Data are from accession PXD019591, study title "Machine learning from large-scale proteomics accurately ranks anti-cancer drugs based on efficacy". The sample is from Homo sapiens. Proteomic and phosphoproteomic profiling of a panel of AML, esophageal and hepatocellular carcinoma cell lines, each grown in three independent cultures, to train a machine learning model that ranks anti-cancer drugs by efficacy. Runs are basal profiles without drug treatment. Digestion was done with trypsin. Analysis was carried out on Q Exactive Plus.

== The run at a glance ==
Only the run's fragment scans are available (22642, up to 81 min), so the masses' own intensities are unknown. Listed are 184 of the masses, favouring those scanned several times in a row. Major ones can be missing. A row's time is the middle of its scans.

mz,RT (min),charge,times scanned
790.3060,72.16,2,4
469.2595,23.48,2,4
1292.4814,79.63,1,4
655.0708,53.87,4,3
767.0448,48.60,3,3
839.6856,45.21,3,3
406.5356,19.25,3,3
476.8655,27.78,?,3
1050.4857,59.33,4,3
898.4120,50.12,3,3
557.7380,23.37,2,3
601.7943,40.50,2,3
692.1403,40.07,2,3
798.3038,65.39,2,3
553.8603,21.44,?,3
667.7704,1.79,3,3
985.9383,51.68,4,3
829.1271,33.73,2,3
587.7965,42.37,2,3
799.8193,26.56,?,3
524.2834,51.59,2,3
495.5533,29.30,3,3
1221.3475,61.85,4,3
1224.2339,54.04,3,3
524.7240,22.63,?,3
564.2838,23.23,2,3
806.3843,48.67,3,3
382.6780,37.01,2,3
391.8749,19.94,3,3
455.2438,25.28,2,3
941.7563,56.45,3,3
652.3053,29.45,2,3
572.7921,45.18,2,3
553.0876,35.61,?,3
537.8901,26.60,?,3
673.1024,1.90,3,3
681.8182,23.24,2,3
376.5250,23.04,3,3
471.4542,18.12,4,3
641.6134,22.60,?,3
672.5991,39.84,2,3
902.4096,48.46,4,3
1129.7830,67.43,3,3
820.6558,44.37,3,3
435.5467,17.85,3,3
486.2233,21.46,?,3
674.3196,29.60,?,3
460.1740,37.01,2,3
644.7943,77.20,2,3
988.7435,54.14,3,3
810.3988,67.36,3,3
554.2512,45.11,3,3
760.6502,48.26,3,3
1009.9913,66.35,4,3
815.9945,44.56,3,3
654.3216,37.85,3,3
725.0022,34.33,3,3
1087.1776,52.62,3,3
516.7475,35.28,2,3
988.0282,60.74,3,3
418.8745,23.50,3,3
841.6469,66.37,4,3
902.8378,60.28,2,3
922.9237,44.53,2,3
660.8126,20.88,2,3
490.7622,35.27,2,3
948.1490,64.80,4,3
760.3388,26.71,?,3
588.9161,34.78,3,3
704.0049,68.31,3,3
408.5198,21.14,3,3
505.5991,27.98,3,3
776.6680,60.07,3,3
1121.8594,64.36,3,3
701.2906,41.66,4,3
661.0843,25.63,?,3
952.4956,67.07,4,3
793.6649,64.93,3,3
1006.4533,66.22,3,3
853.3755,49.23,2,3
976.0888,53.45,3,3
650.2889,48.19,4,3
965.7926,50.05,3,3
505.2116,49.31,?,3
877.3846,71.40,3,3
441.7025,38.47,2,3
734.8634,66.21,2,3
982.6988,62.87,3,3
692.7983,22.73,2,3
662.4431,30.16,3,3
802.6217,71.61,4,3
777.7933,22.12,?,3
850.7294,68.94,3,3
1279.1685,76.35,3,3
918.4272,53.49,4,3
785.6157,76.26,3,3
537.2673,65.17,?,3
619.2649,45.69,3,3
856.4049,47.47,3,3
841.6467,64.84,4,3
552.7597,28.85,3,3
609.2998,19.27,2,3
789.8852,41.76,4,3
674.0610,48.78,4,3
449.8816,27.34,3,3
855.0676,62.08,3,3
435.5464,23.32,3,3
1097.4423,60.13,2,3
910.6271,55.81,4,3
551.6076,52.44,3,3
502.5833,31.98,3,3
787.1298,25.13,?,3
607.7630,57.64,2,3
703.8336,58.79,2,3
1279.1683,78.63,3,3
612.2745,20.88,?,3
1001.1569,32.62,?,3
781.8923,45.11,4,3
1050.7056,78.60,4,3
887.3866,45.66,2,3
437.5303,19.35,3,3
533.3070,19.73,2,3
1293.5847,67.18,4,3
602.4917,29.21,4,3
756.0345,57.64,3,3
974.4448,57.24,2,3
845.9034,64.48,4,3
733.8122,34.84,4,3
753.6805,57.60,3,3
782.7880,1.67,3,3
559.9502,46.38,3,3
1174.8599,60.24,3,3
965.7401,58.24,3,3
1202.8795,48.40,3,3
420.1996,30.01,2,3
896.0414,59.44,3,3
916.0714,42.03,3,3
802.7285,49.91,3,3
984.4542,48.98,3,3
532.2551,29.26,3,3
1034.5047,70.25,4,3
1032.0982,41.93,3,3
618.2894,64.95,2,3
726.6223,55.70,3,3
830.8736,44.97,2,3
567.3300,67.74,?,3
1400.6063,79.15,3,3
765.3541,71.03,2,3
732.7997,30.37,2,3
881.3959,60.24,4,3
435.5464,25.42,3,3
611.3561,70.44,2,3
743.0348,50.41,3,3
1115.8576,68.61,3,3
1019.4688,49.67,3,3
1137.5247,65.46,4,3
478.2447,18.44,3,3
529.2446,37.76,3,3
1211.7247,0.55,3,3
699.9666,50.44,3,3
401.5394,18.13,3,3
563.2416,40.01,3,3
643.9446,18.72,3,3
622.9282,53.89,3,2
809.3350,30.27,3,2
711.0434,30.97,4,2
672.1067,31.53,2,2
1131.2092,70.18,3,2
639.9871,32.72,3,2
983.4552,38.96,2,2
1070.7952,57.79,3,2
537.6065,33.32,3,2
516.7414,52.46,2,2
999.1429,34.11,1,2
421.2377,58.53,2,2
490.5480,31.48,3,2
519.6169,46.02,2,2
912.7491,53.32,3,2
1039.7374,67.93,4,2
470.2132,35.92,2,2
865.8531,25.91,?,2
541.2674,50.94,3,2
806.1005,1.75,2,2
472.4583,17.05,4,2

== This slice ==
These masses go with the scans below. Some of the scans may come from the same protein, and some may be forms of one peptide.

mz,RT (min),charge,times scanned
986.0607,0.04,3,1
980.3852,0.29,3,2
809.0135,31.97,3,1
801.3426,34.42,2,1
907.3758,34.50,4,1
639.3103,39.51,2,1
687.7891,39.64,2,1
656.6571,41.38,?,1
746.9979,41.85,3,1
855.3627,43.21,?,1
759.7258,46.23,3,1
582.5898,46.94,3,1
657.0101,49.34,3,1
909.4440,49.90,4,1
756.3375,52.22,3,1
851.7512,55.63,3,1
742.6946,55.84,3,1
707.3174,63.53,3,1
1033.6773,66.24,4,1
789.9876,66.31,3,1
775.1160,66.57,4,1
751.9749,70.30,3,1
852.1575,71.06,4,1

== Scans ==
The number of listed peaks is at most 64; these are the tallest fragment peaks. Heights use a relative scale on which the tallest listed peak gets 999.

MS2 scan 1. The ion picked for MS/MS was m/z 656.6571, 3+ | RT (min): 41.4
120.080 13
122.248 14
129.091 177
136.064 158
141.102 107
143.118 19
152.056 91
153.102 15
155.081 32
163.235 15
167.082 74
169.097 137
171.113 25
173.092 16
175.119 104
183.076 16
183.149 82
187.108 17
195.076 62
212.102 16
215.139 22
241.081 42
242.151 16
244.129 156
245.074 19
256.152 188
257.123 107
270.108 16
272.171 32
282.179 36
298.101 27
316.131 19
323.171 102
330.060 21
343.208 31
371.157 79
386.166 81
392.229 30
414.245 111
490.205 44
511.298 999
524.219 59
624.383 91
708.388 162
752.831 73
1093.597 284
Plausible peptides: {"AGQEPS(+79.97)PKPGTDVIPAAPR": "high"}
Ion assignments: 175.119 = y1, 272.171 = y2, 343.208 = y3, 414.245 = y4, 511.298 = y5, 256.152 = y5^2, 624.383 = y6, 1093.597 = y11, 257.123 = b3, 386.166 = b4, 141.102 = int PA-CO, 155.081 = int PG, 169.097 = int PA, 282.179 = int IPA, 371.157 = int PGTD, 490.205 = int PS(+79.97)PK

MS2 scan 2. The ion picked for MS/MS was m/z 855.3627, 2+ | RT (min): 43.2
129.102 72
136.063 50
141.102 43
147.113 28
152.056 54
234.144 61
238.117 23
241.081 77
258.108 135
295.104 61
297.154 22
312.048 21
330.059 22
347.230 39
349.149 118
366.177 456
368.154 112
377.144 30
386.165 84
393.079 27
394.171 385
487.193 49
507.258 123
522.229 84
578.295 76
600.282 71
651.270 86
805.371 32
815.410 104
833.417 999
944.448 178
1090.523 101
Plausible peptides: {"(-17.03)-QNS(+79.97)VQEQPGTAC(+57.02)LSK": "high"}
Ion assignments: 147.113 = y1, 234.144 = y2, 347.230 = y3, 507.258 = y4, 578.295 = y5, 833.417 = y8, 1090.523 = y10, 393.079 = b3, 129.102 = y1-H2O, 815.410 = y8-H2O, 944.448 = y9-NH3, 295.104 = b3-H3PO4, 394.171 = b4-H3PO4, 522.229 = b5-H3PO4, 651.270 = b6-H3PO4, 258.108 = int QE, 368.154 = int QEQ-H2O, 386.165 = int QEQ, 487.193 = int PGTAC(+57.02), 600.282 = int PGTAC(+57.02)L

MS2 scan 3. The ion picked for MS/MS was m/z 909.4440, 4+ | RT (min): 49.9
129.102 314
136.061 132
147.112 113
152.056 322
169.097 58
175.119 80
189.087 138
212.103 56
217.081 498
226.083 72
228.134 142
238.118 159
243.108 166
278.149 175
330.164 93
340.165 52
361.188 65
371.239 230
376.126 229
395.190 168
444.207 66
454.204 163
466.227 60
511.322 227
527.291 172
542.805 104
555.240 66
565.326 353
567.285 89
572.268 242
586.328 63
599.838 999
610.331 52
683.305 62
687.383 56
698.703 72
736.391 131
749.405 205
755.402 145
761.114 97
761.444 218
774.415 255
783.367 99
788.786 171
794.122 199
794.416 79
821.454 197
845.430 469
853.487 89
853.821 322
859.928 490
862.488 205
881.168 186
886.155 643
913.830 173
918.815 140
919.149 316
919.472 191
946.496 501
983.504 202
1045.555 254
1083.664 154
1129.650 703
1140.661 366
Plausible peptides: {"SEINQQT(+79.97)PPT(+79.97)PTPRPPLPVKS(+79.97)PAVLHLQHSK": "very low", "SEINQQT(+79.97)PPTPT(+79.97)PRPPLPVKS(+79.97)PAVLHLQHSK": "very low", "SEINQQTPPT(+79.97)PT(+79.97)PRPPLPVKS(+79.97)PAVLHLQHSK": "very low"}
Ion assignments (first sequence): 147.112 = y1, 749.405 = y6, 862.488 = y7, 1129.650 = y10, 565.326 = y10^2, 918.815 = y24^3, 217.081 = b2, 330.164 = b3, 444.207 = b4, 572.268 = b5, 129.102 = y1-H2O, 599.838 = y11-H3PO4^2, 555.240 = b5-NH3, 683.305 = b6-NH3, 783.367 = b7-H3PO4, 189.087 = a2, 376.126 = int T(+79.97)PP, 919.149 = y24^3+i

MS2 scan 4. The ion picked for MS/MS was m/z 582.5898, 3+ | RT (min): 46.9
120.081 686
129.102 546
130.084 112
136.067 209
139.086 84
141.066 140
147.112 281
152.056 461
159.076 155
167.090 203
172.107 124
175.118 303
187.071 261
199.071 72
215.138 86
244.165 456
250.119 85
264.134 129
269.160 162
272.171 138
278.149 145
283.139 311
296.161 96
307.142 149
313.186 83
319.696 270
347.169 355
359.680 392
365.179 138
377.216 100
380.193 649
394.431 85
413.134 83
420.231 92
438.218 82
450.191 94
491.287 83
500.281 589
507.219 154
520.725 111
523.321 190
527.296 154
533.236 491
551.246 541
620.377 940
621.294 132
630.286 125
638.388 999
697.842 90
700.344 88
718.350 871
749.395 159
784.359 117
Plausible peptides: {"GES(+79.97)PPTPPGQPPIS(+79.97)PK": "low", "GESPPT(+79.97)PPGQPPIS(+79.97)PK": "low"}
Ion assignments (first sequence): 147.112 = y1, 244.165 = y2, 621.294 = y5, 718.350 = y6, 359.680 = y6^2, 187.071 = b2, 129.102 = y1-H2O, 130.084 = y1-NH3, 313.186 = y3-H3PO4, 507.219 = y4-NH3, 523.321 = y5-H3PO4, 620.377 = y6-H3PO4, 700.344 = y6-H2O, 500.281 = y10-H3PO4^2, 551.246 = b6-H3PO4, 159.076 = a2, 278.149 = int PPT-H2O, 283.139 = int PGQ, 296.161 = int PPT, 380.193 = int PPGQ

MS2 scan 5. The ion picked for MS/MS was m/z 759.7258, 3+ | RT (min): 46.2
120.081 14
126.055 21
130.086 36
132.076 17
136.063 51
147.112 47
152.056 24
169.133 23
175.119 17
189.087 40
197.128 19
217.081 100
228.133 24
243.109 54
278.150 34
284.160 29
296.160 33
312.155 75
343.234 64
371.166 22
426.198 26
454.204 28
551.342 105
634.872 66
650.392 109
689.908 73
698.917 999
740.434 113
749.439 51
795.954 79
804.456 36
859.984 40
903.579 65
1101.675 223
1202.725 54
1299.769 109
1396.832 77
Plausible peptides: {"SEINQQT(+79.97)PPTPTPRPPLPVK": "low", "S(+79.97)EINQQTPPTPTPRPPLPVK": "very low"}
Ion assignments (first sequence): 147.112 = y1, 343.234 = y3, 903.579 = y8, 1101.675 = y10, 551.342 = y10^2, 1202.725 = y11, 1299.769 = y12, 650.392 = y12^2, 1396.832 = y13, 698.917 = y13^2, 217.081 = b2, 130.086 = y1-NH3, 689.908 = y13-H2O^2, 740.434 = y14-H3PO4^2, 312.155 = b3-H2O, 426.198 = b4-H2O, 189.087 = a2, 169.133 = int PV-CO, 197.128 = int PV, 228.133 = int IN, 243.109 = int NQ, 278.150 = int PPT-H2O, 296.160 = int PPT, 371.166 = int NQQ

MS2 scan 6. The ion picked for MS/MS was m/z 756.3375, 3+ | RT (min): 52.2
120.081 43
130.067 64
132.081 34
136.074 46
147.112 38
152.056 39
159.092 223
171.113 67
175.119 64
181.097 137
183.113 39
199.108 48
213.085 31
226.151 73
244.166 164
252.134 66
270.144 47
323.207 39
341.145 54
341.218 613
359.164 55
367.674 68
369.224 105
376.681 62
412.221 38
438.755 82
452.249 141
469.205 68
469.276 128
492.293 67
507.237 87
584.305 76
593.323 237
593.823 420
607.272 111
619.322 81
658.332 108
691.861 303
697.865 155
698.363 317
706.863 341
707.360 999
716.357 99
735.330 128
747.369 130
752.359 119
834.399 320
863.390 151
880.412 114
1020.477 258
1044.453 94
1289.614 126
Plausible peptides: {"QTLS(+79.97)PDQQPTAWSYDQPPK": "fairly high"}
Ion assignments: 147.112 = y1, 244.166 = y2, 341.218 = y3, 171.113 = y3^2, 469.276 = y4, 584.305 = y5, 747.369 = y6, 834.399 = y7, 1020.477 = y8, 1289.614 = y11, 323.207 = y3-H2O, 452.249 = y4-NH3, 213.085 = b2-NH3, 412.221 = b4-H3PO4, 752.359 = b7-H3PO4, 880.412 = b8-H3PO4, 252.134 = int PTA-H2O, 270.144 = int PTA, 341.145 = int PDQ, 469.205 = int PDQQ, 136.074 = immonium Y, 159.092 = immonium W

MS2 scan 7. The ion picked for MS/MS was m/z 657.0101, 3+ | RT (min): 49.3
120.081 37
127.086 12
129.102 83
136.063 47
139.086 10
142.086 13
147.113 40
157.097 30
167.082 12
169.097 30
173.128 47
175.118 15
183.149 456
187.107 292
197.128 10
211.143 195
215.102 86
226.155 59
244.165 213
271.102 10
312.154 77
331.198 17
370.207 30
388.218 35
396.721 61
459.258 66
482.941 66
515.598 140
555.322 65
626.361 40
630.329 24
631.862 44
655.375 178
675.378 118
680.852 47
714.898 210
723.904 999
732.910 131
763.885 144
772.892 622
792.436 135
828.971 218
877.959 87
Plausible peptides: {"DVPLPSTIRPAS(+79.97)PVAGSPK": "high"}
Ion assignments: 147.113 = y1, 244.165 = y2, 331.198 = y3, 388.218 = y4, 459.258 = y5, 655.375 = y7, 630.329 = y12^2, 680.852 = y13^2, 772.892 = y15^2, 877.959 = y17^2, 215.102 = b2, 312.154 = b3, 129.102 = y1-H2O, 226.155 = y2-H2O, 157.097 = y3-H2O^2, 370.207 = y4-H2O, 631.862 = y13-H3PO4^2, 675.378 = y14-H3PO4^2, 723.904 = y15-H3PO4^2, 763.885 = y15-H2O^2, 828.971 = y17-H3PO4^2, 187.107 = a2, 169.097 = int PA, 183.149 = int PL-CO, 197.128 = int VP, 211.143 = int PL, 555.322 = int PSTIR

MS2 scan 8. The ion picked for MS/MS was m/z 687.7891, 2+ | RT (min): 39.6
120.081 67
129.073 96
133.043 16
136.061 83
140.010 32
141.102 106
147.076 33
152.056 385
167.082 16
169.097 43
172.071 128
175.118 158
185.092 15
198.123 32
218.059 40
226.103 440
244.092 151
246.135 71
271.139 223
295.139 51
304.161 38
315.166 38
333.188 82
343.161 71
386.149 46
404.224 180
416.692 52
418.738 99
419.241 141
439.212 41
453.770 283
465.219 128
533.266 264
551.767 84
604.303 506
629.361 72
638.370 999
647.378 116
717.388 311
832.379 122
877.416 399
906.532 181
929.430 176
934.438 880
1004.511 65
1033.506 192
Plausible peptides: {"SSS(+79.97)VGC(+57.02)LAEASAR": "medium", "SS(+79.97)SVGC(+57.02)LAEASAR": "very low", "S(+79.97)SSVGC(+57.02)LAEASAR": "very low"}
Ion assignments (first sequence): 175.118 = y1, 333.188 = y3, 404.224 = y4, 533.266 = y5, 604.303 = y6, 717.388 = y7, 877.416 = y8, 439.212 = y8^2, 934.438 = y9, 1033.506 = y10, 551.767 = y11-H3PO4^2, 244.092 = b3-H3PO4, 343.161 = b4-H3PO4, 147.076 = a2, 218.059 = int GC(+57.02), 133.043 = immonium C(cam)

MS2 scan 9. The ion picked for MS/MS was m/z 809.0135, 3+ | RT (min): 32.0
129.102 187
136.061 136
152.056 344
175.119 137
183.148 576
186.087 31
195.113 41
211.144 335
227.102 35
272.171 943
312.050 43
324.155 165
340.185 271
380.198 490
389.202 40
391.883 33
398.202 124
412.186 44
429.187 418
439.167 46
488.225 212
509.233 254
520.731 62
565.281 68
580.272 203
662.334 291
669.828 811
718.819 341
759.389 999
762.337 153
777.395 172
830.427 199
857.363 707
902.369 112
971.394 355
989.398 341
Plausible peptides: {"PLEGSSSEDSPPEGQAPPSHS(+79.97)PR": "fairly high"}
Ion assignments: 175.119 = y1, 272.171 = y2, 439.167 = y3, 857.363 = y7, 429.187 = y7^2, 718.819 = y13^2, 762.337 = y14^2, 971.394 = y18^2, 211.144 = b2, 340.185 = b3, 902.369 = b9, 989.398 = b10, 565.281 = y5-H3PO4, 662.334 = y6-H3PO4, 759.389 = y7-H3PO4, 380.198 = y7-H3PO4^2, 830.427 = y8-H3PO4, 669.828 = y13-H3PO4^2, 183.148 = a2, 186.087 = int GQ, 195.113 = int PP, 227.102 = int PE, 324.155 = int PPE, 509.233 = int PPEGQ, 580.272 = int PPEGQA

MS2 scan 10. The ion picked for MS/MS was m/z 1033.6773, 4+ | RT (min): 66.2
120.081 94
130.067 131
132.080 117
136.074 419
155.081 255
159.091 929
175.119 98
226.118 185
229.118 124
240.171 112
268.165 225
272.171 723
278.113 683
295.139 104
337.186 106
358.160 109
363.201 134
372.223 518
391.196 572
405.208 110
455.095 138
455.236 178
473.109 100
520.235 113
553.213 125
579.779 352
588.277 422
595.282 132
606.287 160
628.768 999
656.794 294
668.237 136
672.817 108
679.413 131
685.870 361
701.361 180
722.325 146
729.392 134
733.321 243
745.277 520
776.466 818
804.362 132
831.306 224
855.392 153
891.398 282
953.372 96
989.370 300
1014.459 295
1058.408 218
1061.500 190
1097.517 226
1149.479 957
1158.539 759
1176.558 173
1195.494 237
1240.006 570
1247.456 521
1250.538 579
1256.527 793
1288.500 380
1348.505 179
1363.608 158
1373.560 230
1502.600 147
Plausible peptides: {"DTFEHDPSESIDEFNKSS(+79.97)ATSGDIWPGLSAYDNS(+79.97)PR": "very low", "DTFEHDPSESIDEFNKS(+79.97)SATSGDIWPGLSAYDNS(+79.97)PR": "very low", "DTFEHDPSESIDEFNKSSATS(+79.97)GDIWPGLSAYDNS(+79.97)PR": "very low", "DTFEHDPSES(+79.97)IDEFNKSSATSGDIWPGLSAYDNS(+79.97)PR": "very low"}
Ion assignments (first sequence): 175.119 = y1, 272.171 = y2, 553.213 = y4, 668.237 = y5, 831.306 = y6, 989.370 = y8, 1256.527 = y11, 628.768 = y11^2, 745.277 = b6, 1058.408 = b9, 1502.600 = b13, 455.236 = y4-H3PO4, 733.321 = y6-H3PO4, 804.362 = y7-H3PO4, 891.398 = y8-H3PO4, 1061.500 = y10-H3PO4, 579.779 = y11-H3PO4^2, 672.817 = y12-H3PO4^2, 1240.006 = b23-H3PO4^2, 155.081 = int PG, 229.118 = int ID, 268.165 = int PGL, 358.160 = int IDE, 120.081 = immonium F, 136.074 = immonium Y, 159.091 = immonium W

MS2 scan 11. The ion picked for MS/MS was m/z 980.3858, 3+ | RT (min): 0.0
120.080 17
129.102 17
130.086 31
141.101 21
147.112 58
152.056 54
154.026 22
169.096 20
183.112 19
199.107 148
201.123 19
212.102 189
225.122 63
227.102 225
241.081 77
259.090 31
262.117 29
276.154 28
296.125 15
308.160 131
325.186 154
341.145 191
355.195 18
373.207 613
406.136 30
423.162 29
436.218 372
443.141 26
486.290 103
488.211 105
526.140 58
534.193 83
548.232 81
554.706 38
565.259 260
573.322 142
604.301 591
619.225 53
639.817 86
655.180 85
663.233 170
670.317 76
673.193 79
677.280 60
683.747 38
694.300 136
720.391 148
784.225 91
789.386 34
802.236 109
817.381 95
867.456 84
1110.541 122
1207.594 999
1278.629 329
Plausible peptides: {"(-17.03)-QIT(+79.97)QEEDDS(+79.97)DEEVAPENFFSLPEK": "high"}
Ion assignments: 147.112 = y1, 276.154 = y2, 373.207 = y3, 486.290 = y4, 573.322 = y5, 720.391 = y6, 867.456 = y7, 1110.541 = y9, 1207.594 = y10, 604.301 = y10^2, 1278.629 = y11, 639.817 = y11^2, 225.122 = b2, 406.136 = b3, 534.193 = b4, 663.233 = b5, 129.102 = y1-H2O, 130.086 = y1-NH3, 355.195 = y3-H2O, 308.160 = b3-H3PO4, 436.218 = b4-H3PO4, 565.259 = b5-H3PO4, 694.300 = b6-H3PO4, 141.101 = int AP-CO, 169.096 = int AP, 183.112 = int SL-H2O, 199.107 = int PE-CO, 201.123 = int SL, 227.102 = int PE, 241.081 = int EE-H2O, 259.090 = int EE, 262.117 = int NF, 341.145 = int PEN, 423.162 = int IT(+79.97)Q, 488.211 = int PENF, 120.080 = immonium F

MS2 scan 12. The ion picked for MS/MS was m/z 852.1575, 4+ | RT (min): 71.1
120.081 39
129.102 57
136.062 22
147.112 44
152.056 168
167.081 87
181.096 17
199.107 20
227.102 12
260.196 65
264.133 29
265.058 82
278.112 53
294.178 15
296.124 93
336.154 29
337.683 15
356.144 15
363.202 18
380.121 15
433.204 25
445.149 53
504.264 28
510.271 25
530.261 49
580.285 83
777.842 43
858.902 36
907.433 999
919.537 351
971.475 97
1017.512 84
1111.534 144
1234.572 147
Plausible peptides: {"KVIS(+79.97)PPPFAPS(+79.97)PTLPPTFHPEEFLDEDLK": "medium", "KVIS(+79.97)PPPFAPSPT(+79.97)LPPTFHPEEFLDEDLK": "very low"}
Ion assignments (first sequence): 147.112 = y1, 260.196 = y2, 504.264 = y4, 1234.572 = y10, 858.902 = y14^2, 907.433 = y15^2, 1017.512 = b9, 129.102 = y1-H2O, 919.537 = b9-H3PO4, 181.096 = int PT-H2O, 199.107 = int PT, 227.102 = int PE, 265.058 = int S(+79.97)P, 356.144 = int PEE, 510.271 = int PPPFA, 580.285 = int PPTFH, 120.081 = immonium F

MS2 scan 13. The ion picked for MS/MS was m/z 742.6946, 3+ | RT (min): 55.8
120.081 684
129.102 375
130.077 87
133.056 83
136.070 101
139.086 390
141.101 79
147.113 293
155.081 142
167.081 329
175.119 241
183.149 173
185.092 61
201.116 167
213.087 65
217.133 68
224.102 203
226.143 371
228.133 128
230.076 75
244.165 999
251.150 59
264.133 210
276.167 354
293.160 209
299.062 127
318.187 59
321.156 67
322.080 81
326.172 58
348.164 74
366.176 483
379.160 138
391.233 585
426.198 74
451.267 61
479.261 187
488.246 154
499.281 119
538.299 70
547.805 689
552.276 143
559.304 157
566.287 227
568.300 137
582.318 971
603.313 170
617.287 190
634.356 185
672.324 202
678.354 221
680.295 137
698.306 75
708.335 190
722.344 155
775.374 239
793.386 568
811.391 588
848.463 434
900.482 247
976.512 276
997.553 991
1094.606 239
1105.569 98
Plausible peptides: {"IDHLSSSAPGS(+79.97)PPDLLESVPK": "high"}
Ion assignments: 147.113 = y1, 244.165 = y2, 559.304 = y5, 997.553 = y9, 499.281 = y9^2, 1094.606 = y10, 547.805 = y10^2, 708.335 = y13^2, 366.176 = b3, 479.261 = b4, 566.287 = b5, 811.391 = b8, 129.102 = y1-H2O, 582.318 = y11-H3PO4^2, 348.164 = b3-H2O, 722.344 = b7-H2O, 793.386 = b8-H2O, 451.267 = a4, 538.299 = a5, 155.081 = int PG, 185.092 = int PD-CO, 213.087 = int PD, 251.150 = int HL, 322.080 = int PGS(+79.97), 326.172 = int PDL, 568.300 = int PDLLE

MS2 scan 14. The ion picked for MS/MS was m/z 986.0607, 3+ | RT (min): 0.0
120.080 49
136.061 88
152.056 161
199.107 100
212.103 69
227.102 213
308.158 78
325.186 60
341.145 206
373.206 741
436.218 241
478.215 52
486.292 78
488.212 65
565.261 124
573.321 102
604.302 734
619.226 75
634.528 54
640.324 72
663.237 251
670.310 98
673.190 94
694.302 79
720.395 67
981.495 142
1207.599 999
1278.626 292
Compared with scan 11, this peptide measures about 17.02 Da heavier. Recurring here: that scan's y3, y4, y5, y6, y10, y10^2 and y11.
Plausible peptides: {"QIT(+79.97)QEEDDS(+79.97)DEEVAPENFFSLPEK": "fairly high"}
Ion assignments: 373.206 = y3, 486.292 = y4, 573.321 = y5, 720.395 = y6, 981.495 = y8, 1207.599 = y10, 604.302 = y10^2, 1278.626 = y11, 325.186 = b3-H3PO4, 663.237 = b5-NH3, 199.107 = int PE-CO, 227.102 = int PE, 341.145 = int PEN, 488.212 = int PENF, 120.080 = immonium F

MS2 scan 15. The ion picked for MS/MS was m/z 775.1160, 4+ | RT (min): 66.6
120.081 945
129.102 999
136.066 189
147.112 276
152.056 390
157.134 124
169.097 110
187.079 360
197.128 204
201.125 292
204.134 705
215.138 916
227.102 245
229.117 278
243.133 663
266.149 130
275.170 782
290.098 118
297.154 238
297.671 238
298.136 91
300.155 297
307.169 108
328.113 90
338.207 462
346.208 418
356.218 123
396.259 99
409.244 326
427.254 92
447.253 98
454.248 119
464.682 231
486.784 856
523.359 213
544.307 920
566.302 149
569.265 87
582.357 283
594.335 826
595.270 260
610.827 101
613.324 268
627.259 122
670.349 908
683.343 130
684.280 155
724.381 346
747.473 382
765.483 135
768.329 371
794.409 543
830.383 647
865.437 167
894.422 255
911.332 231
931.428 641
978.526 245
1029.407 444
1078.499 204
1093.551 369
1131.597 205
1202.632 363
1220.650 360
Plausible peptides: {"ELLAKPIGPDDAIDALSSDFTC(+57.02)GS(+79.97)PTAAGK": "high"}
Ion assignments: 147.112 = y1, 204.134 = y2, 275.170 = y3, 346.208 = y4, 447.253 = y5, 544.307 = y6, 768.329 = y8, 464.682 = y9^2, 1029.407 = y10, 243.133 = b2, 356.218 = b3, 427.254 = b4, 765.483 = b7, 1220.650 = b12, 610.827 = b12^2, 129.102 = y1-H2O, 613.324 = y7-H3PO4, 307.169 = y7-H3PO4^2, 670.349 = y8-H3PO4, 830.383 = y9-H3PO4, 911.332 = y9-NH3, 931.428 = y10-H3PO4, 1078.499 = y11-H3PO4, 338.207 = b3-H2O, 409.244 = b4-H2O, 747.473 = b7-H2O, 1131.597 = b11-H2O, 566.302 = b11-H2O^2, 1202.632 = b12-H2O, 215.138 = a2, 229.117 = int ID, 290.098 = int SSD, 300.155 = int DAI, 328.113 = int PDD, 396.259 = int KPIG, 595.270 = int PIGPDD, 627.259 = int PDDAID, 120.081 = immonium F

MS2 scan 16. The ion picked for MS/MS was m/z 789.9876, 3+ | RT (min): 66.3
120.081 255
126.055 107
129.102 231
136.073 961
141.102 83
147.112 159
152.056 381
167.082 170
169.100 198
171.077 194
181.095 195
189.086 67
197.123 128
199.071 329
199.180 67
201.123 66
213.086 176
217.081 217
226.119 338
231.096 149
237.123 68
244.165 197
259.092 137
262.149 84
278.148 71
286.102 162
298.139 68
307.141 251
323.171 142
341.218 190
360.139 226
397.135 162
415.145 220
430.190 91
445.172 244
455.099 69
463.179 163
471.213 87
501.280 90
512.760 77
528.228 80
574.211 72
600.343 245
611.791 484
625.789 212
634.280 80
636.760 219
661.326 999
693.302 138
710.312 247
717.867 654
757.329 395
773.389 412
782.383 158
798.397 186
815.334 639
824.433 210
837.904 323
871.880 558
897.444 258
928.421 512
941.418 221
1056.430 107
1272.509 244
Plausible peptides: {"SES(+79.97)ELIDELSEDFDRSEC(+57.02)K": "medium", "S(+79.97)ESELIDELSEDFDRSEC(+57.02)K": "very low"}
Ion assignments (first sequence): 147.112 = y1, 307.141 = y2, 941.418 = y7, 471.213 = y7^2, 1056.430 = y8, 1272.509 = y10, 636.760 = y10^2, 693.302 = y11^2, 815.334 = y13^2, 871.880 = y14^2, 928.421 = y15^2, 217.081 = b2, 129.102 = y1-H2O, 199.071 = b2-H2O, 286.102 = b3-H3PO4, 415.145 = b4-H3PO4, 528.228 = b5-H3PO4, 189.086 = a2, 757.329 = p-H3PO4^3, 120.081 = immonium F

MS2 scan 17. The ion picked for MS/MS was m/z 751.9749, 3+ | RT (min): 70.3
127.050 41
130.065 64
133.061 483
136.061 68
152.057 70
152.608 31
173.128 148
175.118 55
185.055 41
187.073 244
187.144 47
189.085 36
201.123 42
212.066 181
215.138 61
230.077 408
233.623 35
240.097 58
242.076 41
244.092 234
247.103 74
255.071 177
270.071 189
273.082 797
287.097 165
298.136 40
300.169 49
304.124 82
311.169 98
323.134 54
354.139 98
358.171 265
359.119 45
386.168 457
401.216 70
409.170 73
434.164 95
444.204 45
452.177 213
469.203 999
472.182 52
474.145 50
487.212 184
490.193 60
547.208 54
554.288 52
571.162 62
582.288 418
Plausible peptides: no confident match

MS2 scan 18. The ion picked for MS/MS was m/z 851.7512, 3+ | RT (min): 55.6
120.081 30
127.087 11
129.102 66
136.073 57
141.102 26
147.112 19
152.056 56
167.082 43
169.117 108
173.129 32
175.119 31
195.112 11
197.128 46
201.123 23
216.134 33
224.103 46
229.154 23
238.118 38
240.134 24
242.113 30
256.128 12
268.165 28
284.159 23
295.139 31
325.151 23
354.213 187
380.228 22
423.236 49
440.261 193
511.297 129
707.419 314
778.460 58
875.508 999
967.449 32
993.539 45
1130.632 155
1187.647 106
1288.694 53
Plausible peptides: {"SKS(+79.97)FDYGSLSLTGPSAPAPVAPPAR": "very low", "SKSFDYGS(+79.97)LSLTGPSAPAPVAPPAR": "very low", "SKSFDYGSLS(+79.97)LTGPSAPAPVAPPAR": "very low"}
Ion assignments (first sequence): 175.119 = y1, 440.261 = y4, 511.297 = y5, 707.419 = y7, 354.213 = y7^2, 778.460 = y8, 875.508 = y9, 1130.632 = y12, 1187.647 = y13, 1288.694 = y14, 216.134 = b2, 423.236 = y4-NH3, 967.449 = b9-H3PO4, 173.129 = int SL-CO, 195.112 = int PP, 197.128 = int PV, 201.123 = int SL, 224.103 = int GPS-H2O, 238.118 = int TGP-H2O, 240.134 = int APA, 242.113 = int GPS, 256.128 = int TGP, 268.165 = int APV, 120.081 = immonium F, 136.073 = immonium Y

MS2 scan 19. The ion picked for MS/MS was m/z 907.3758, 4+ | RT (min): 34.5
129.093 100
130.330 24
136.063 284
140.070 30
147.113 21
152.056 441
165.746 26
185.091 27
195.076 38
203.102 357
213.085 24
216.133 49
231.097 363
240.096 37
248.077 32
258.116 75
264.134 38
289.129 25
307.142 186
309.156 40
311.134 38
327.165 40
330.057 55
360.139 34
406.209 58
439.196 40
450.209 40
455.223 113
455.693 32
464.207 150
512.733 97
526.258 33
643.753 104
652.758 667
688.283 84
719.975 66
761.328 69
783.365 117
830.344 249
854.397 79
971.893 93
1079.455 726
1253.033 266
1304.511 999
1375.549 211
Plausible peptides: {"TEESKADS(+79.97)PPPSYPTQQAEQAPNTC(+57.02)EC(+57.02)HVC(+57.02)K": "fairly high"}
Ion assignments: 147.113 = y1, 307.142 = y2, 406.209 = y3, 1304.511 = y10, 652.758 = y10^2, 1375.549 = y11, 688.283 = y11^2, 1079.455 = y18^2, 719.975 = y18^3, 1253.033 = y21^2, 231.097 = b2, 360.139 = b3, 761.328 = b7, 643.753 = y10-H2O^2, 971.893 = y16-NH3^2, 213.085 = b2-H2O, 830.344 = b8-H3PO4, 464.207 = b9-H3PO4^2, 512.733 = b10-H3PO4^2, 203.102 = a2, 185.091 = int PS, 216.133 = int SK, 309.156 = int PTQ-H2O, 327.165 = int PTQ, 455.223 = int PTQQ, 526.258 = int PTQQA

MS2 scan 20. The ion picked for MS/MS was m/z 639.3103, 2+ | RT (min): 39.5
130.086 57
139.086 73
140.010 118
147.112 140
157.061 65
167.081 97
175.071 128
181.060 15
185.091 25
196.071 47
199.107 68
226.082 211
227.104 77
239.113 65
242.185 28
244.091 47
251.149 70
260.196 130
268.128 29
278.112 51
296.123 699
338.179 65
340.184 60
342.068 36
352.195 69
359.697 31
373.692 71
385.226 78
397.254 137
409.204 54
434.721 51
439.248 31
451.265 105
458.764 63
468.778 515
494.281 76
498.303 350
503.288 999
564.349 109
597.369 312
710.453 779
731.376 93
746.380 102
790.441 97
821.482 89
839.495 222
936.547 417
Plausible peptides: {"SSS(+79.97)PELVTHLK": "high"}
Ion assignments: 147.112 = y1, 260.196 = y2, 397.254 = y3, 498.303 = y4, 597.369 = y5, 710.453 = y6, 839.495 = y7, 936.547 = y8, 468.778 = y8^2, 175.071 = b2, 342.068 = b3, 130.086 = y1-NH3, 242.185 = y2-H2O, 821.482 = y7-H2O, 503.288 = y9-H3PO4^2, 157.061 = b2-H2O, 244.091 = b3-H3PO4, 239.113 = int TH, 251.149 = int HL, 338.179 = int VTH, 340.184 = int PEL, 352.195 = int THL, 451.265 = int LVTH

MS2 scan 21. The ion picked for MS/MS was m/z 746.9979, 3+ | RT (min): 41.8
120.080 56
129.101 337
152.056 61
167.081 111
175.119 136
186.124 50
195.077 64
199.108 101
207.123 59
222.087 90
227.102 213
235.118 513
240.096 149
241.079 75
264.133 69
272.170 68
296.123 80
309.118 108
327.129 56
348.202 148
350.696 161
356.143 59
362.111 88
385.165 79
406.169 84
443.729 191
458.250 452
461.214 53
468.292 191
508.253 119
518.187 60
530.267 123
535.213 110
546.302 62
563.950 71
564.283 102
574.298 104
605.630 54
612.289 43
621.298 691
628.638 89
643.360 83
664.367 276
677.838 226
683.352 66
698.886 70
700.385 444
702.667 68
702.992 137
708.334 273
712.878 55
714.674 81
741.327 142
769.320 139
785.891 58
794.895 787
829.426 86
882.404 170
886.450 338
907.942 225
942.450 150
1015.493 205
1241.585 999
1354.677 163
Plausible peptides: {"EQS(+79.97)PEPHLPEEGEGGKPWR": "high"}
Ion assignments: 175.119 = y1, 458.250 = y3, 643.360 = y5, 700.385 = y6, 350.696 = y6^2, 829.426 = y7, 886.450 = y8, 443.729 = y8^2, 1015.493 = y9, 508.253 = y9^2, 1241.585 = y11, 621.298 = y11^2, 1354.677 = y12, 677.838 = y12^2, 794.895 = y14^2, 907.942 = y16^2, 605.630 = y16^3, 612.289 = y11-H2O^2, 785.891 = y14-H2O^2, 942.450 = y17-H3PO4^2, 240.096 = b2-H2O, 241.079 = b2-NH3, 327.129 = b3-H3PO4, 741.327 = p-NH3^3, 186.124 = int GK, 199.108 = int PE-CO, 207.123 = int PH-CO, 227.102 = int PE, 235.118 = int PH, 348.202 = int PHL, 356.143 = int PEE, 461.214 = int PEPH, 574.298 = int PEPHL

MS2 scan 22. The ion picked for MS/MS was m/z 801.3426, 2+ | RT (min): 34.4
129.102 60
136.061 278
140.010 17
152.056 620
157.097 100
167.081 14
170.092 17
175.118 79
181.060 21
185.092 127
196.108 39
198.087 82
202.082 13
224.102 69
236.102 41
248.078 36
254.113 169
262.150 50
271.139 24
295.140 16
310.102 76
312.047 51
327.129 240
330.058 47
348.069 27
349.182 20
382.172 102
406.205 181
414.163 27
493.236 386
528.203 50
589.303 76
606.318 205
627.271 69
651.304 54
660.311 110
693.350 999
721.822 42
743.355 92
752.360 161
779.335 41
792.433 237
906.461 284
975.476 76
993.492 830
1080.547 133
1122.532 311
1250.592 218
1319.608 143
Plausible peptides: {"SPS(+79.97)QESNVSLSGSSR": "high"}
Ion assignments: 175.118 = y1, 262.150 = y2, 349.182 = y3, 406.205 = y4, 493.236 = y5, 606.318 = y6, 693.350 = y7, 906.461 = y9, 993.492 = y10, 1122.532 = y11, 1250.592 = y12, 185.092 = b2, 975.476 = y10-H2O, 1319.608 = y13-H3PO4, 660.311 = y13-H3PO4^2, 167.081 = b2-H2O, 254.113 = b3-H3PO4, 382.172 = b4-H3PO4, 157.097 = a2, 202.082 = int SN

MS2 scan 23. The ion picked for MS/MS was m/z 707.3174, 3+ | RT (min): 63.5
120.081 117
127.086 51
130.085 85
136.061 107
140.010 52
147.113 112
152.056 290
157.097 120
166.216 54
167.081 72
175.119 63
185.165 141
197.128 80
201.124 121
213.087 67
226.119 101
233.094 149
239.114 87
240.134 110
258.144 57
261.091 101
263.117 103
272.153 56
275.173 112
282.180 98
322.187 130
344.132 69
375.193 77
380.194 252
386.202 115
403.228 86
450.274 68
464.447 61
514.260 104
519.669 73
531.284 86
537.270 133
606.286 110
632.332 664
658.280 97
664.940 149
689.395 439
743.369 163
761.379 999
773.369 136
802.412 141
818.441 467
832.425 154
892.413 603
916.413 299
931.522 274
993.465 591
Plausible peptides: {"VLS(+79.97)PAGS(+79.97)LELTMETQQQK": "high"}
Ion assignments: 147.113 = y1, 275.173 = y2, 403.228 = y3, 531.284 = y4, 632.332 = y5, 761.379 = y6, 892.413 = y7, 993.465 = y8, 130.085 = y1-NH3, 258.144 = y2-NH3, 386.202 = y3-NH3, 514.260 = y4-NH3, 743.369 = y6-H2O, 773.369 = y14-H3PO4^2, 282.180 = b3-H3PO4, 450.274 = b5-H3PO4, 916.413 = b9-H3PO4, 185.165 = a2, 226.119 = int PAG, 233.094 = int TM, 261.091 = int ME

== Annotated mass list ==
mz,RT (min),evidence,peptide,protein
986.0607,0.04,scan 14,QIT(+79.97)QEEDDS(+79.97)DEEVAPENFFSLPEK,PRCC
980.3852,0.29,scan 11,(-17.03)-QIT(+79.97)QEEDDS(+79.97)DEEVAPENFFSLPEK,PRCC
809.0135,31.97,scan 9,PLEGSSSEDSPPEGQAPPSHS(+79.97)PR,GTF3C1
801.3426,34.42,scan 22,SPS(+79.97)QESNVSLSGSSR,HIVEP3
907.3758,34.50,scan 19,TEESKADS(+79.97)PPPSYPTQQAEQAPNTC(+57.02)EC(+57.02)HVC(+57.02)K,FAM193A
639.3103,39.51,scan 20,SSS(+79.97)PELVTHLK,ARHGAP1
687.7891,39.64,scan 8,SSS(+79.97)VGC(+57.02)LAEASAR (site uncertain),HIVEP3
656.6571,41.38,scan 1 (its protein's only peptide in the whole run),AGQEPS(+79.97)PKPGTDVIPAAPR,FLYWCH1 (rests on one peptide)
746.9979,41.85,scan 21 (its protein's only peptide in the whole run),EQS(+79.97)PEPHLPEEGEGGKPWR,ZNF691 (rests on one peptide)
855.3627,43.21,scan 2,(-17.03)-QNS(+79.97)VQEQPGTAC(+57.02)LSK,ANLN
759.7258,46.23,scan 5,SEINQQT(+79.97)PPTPTPRPPLPVK (site uncertain),INPP5D
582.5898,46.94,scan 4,GES(+79.97)PPTPPGQPPIS(+79.97)PK (site uncertain),INPP5D
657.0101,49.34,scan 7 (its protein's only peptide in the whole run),DVPLPSTIRPAS(+79.97)PVAGSPK,COASY (rests on one peptide)
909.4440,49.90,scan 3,SEINQQT(+79.97)PPT(+79.97)PTPRPPLPVKS(+79.97)PAVLHLQHSK (site uncertain),INPP5D
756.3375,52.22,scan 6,QTLS(+79.97)PDQQPTAWSYDQPPK,INPP5D
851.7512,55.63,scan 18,SKS(+79.97)FDYGSLSLTGPSAPAPVAPPAR (site uncertain),HIVEP3
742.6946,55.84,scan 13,IDHLSSSAPGS(+79.97)PPDLLESVPK,RC3H1
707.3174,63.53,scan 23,VLS(+79.97)PAGS(+79.97)LELTMETQQQK,HIVEP3
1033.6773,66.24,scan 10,DTFEHDPSESIDEFNKSS(+79.97)ATSGDIWPGLSAYDNS(+79.97)PR (only a guess),"BCLAF1, if the peptide is right"
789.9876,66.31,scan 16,SES(+79.97)ELIDELSEDFDRSEC(+57.02)K (site uncertain),CAST
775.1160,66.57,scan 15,ELLAKPIGPDDAIDALSSDFTC(+57.02)GS(+79.97)PTAAGK,a variant or close relative of CAST
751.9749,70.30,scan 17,no label,-
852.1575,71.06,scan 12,KVIS(+79.97)PPPFAPS(+79.97)PTLPPTFHPEEFLDEDLK (site uncertain),RC3H1

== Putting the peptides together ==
- Scans 3, 4, 5 and 6: 4 peptides of Phosphatidylinositol 3,4,5-trisphosphate 5-phosphatase 1 (INPP5D, Q92835). These scans cover residues 931-949, 958-973 and 1127-1157 of its 1189 residues.
- Scans 8, 18, 22 and 23: 4 peptides of Transcription factor HIVEP3 (HIVEP3, Q5T1R4). These scans cover residues 931-945, 1010-1034, 1431-1448 and 2352-2364 of its 2406 residues.
- Scans 12 and 13: 2 peptides of Roquin-1 (RC3H1, Q5TC82). These scans cover residues 525-545 and 769-797 of its 1133 residues.
- Scans 15 and 16: 2 peptides of Calpastatin (CAST, P20810) or of its close relatives.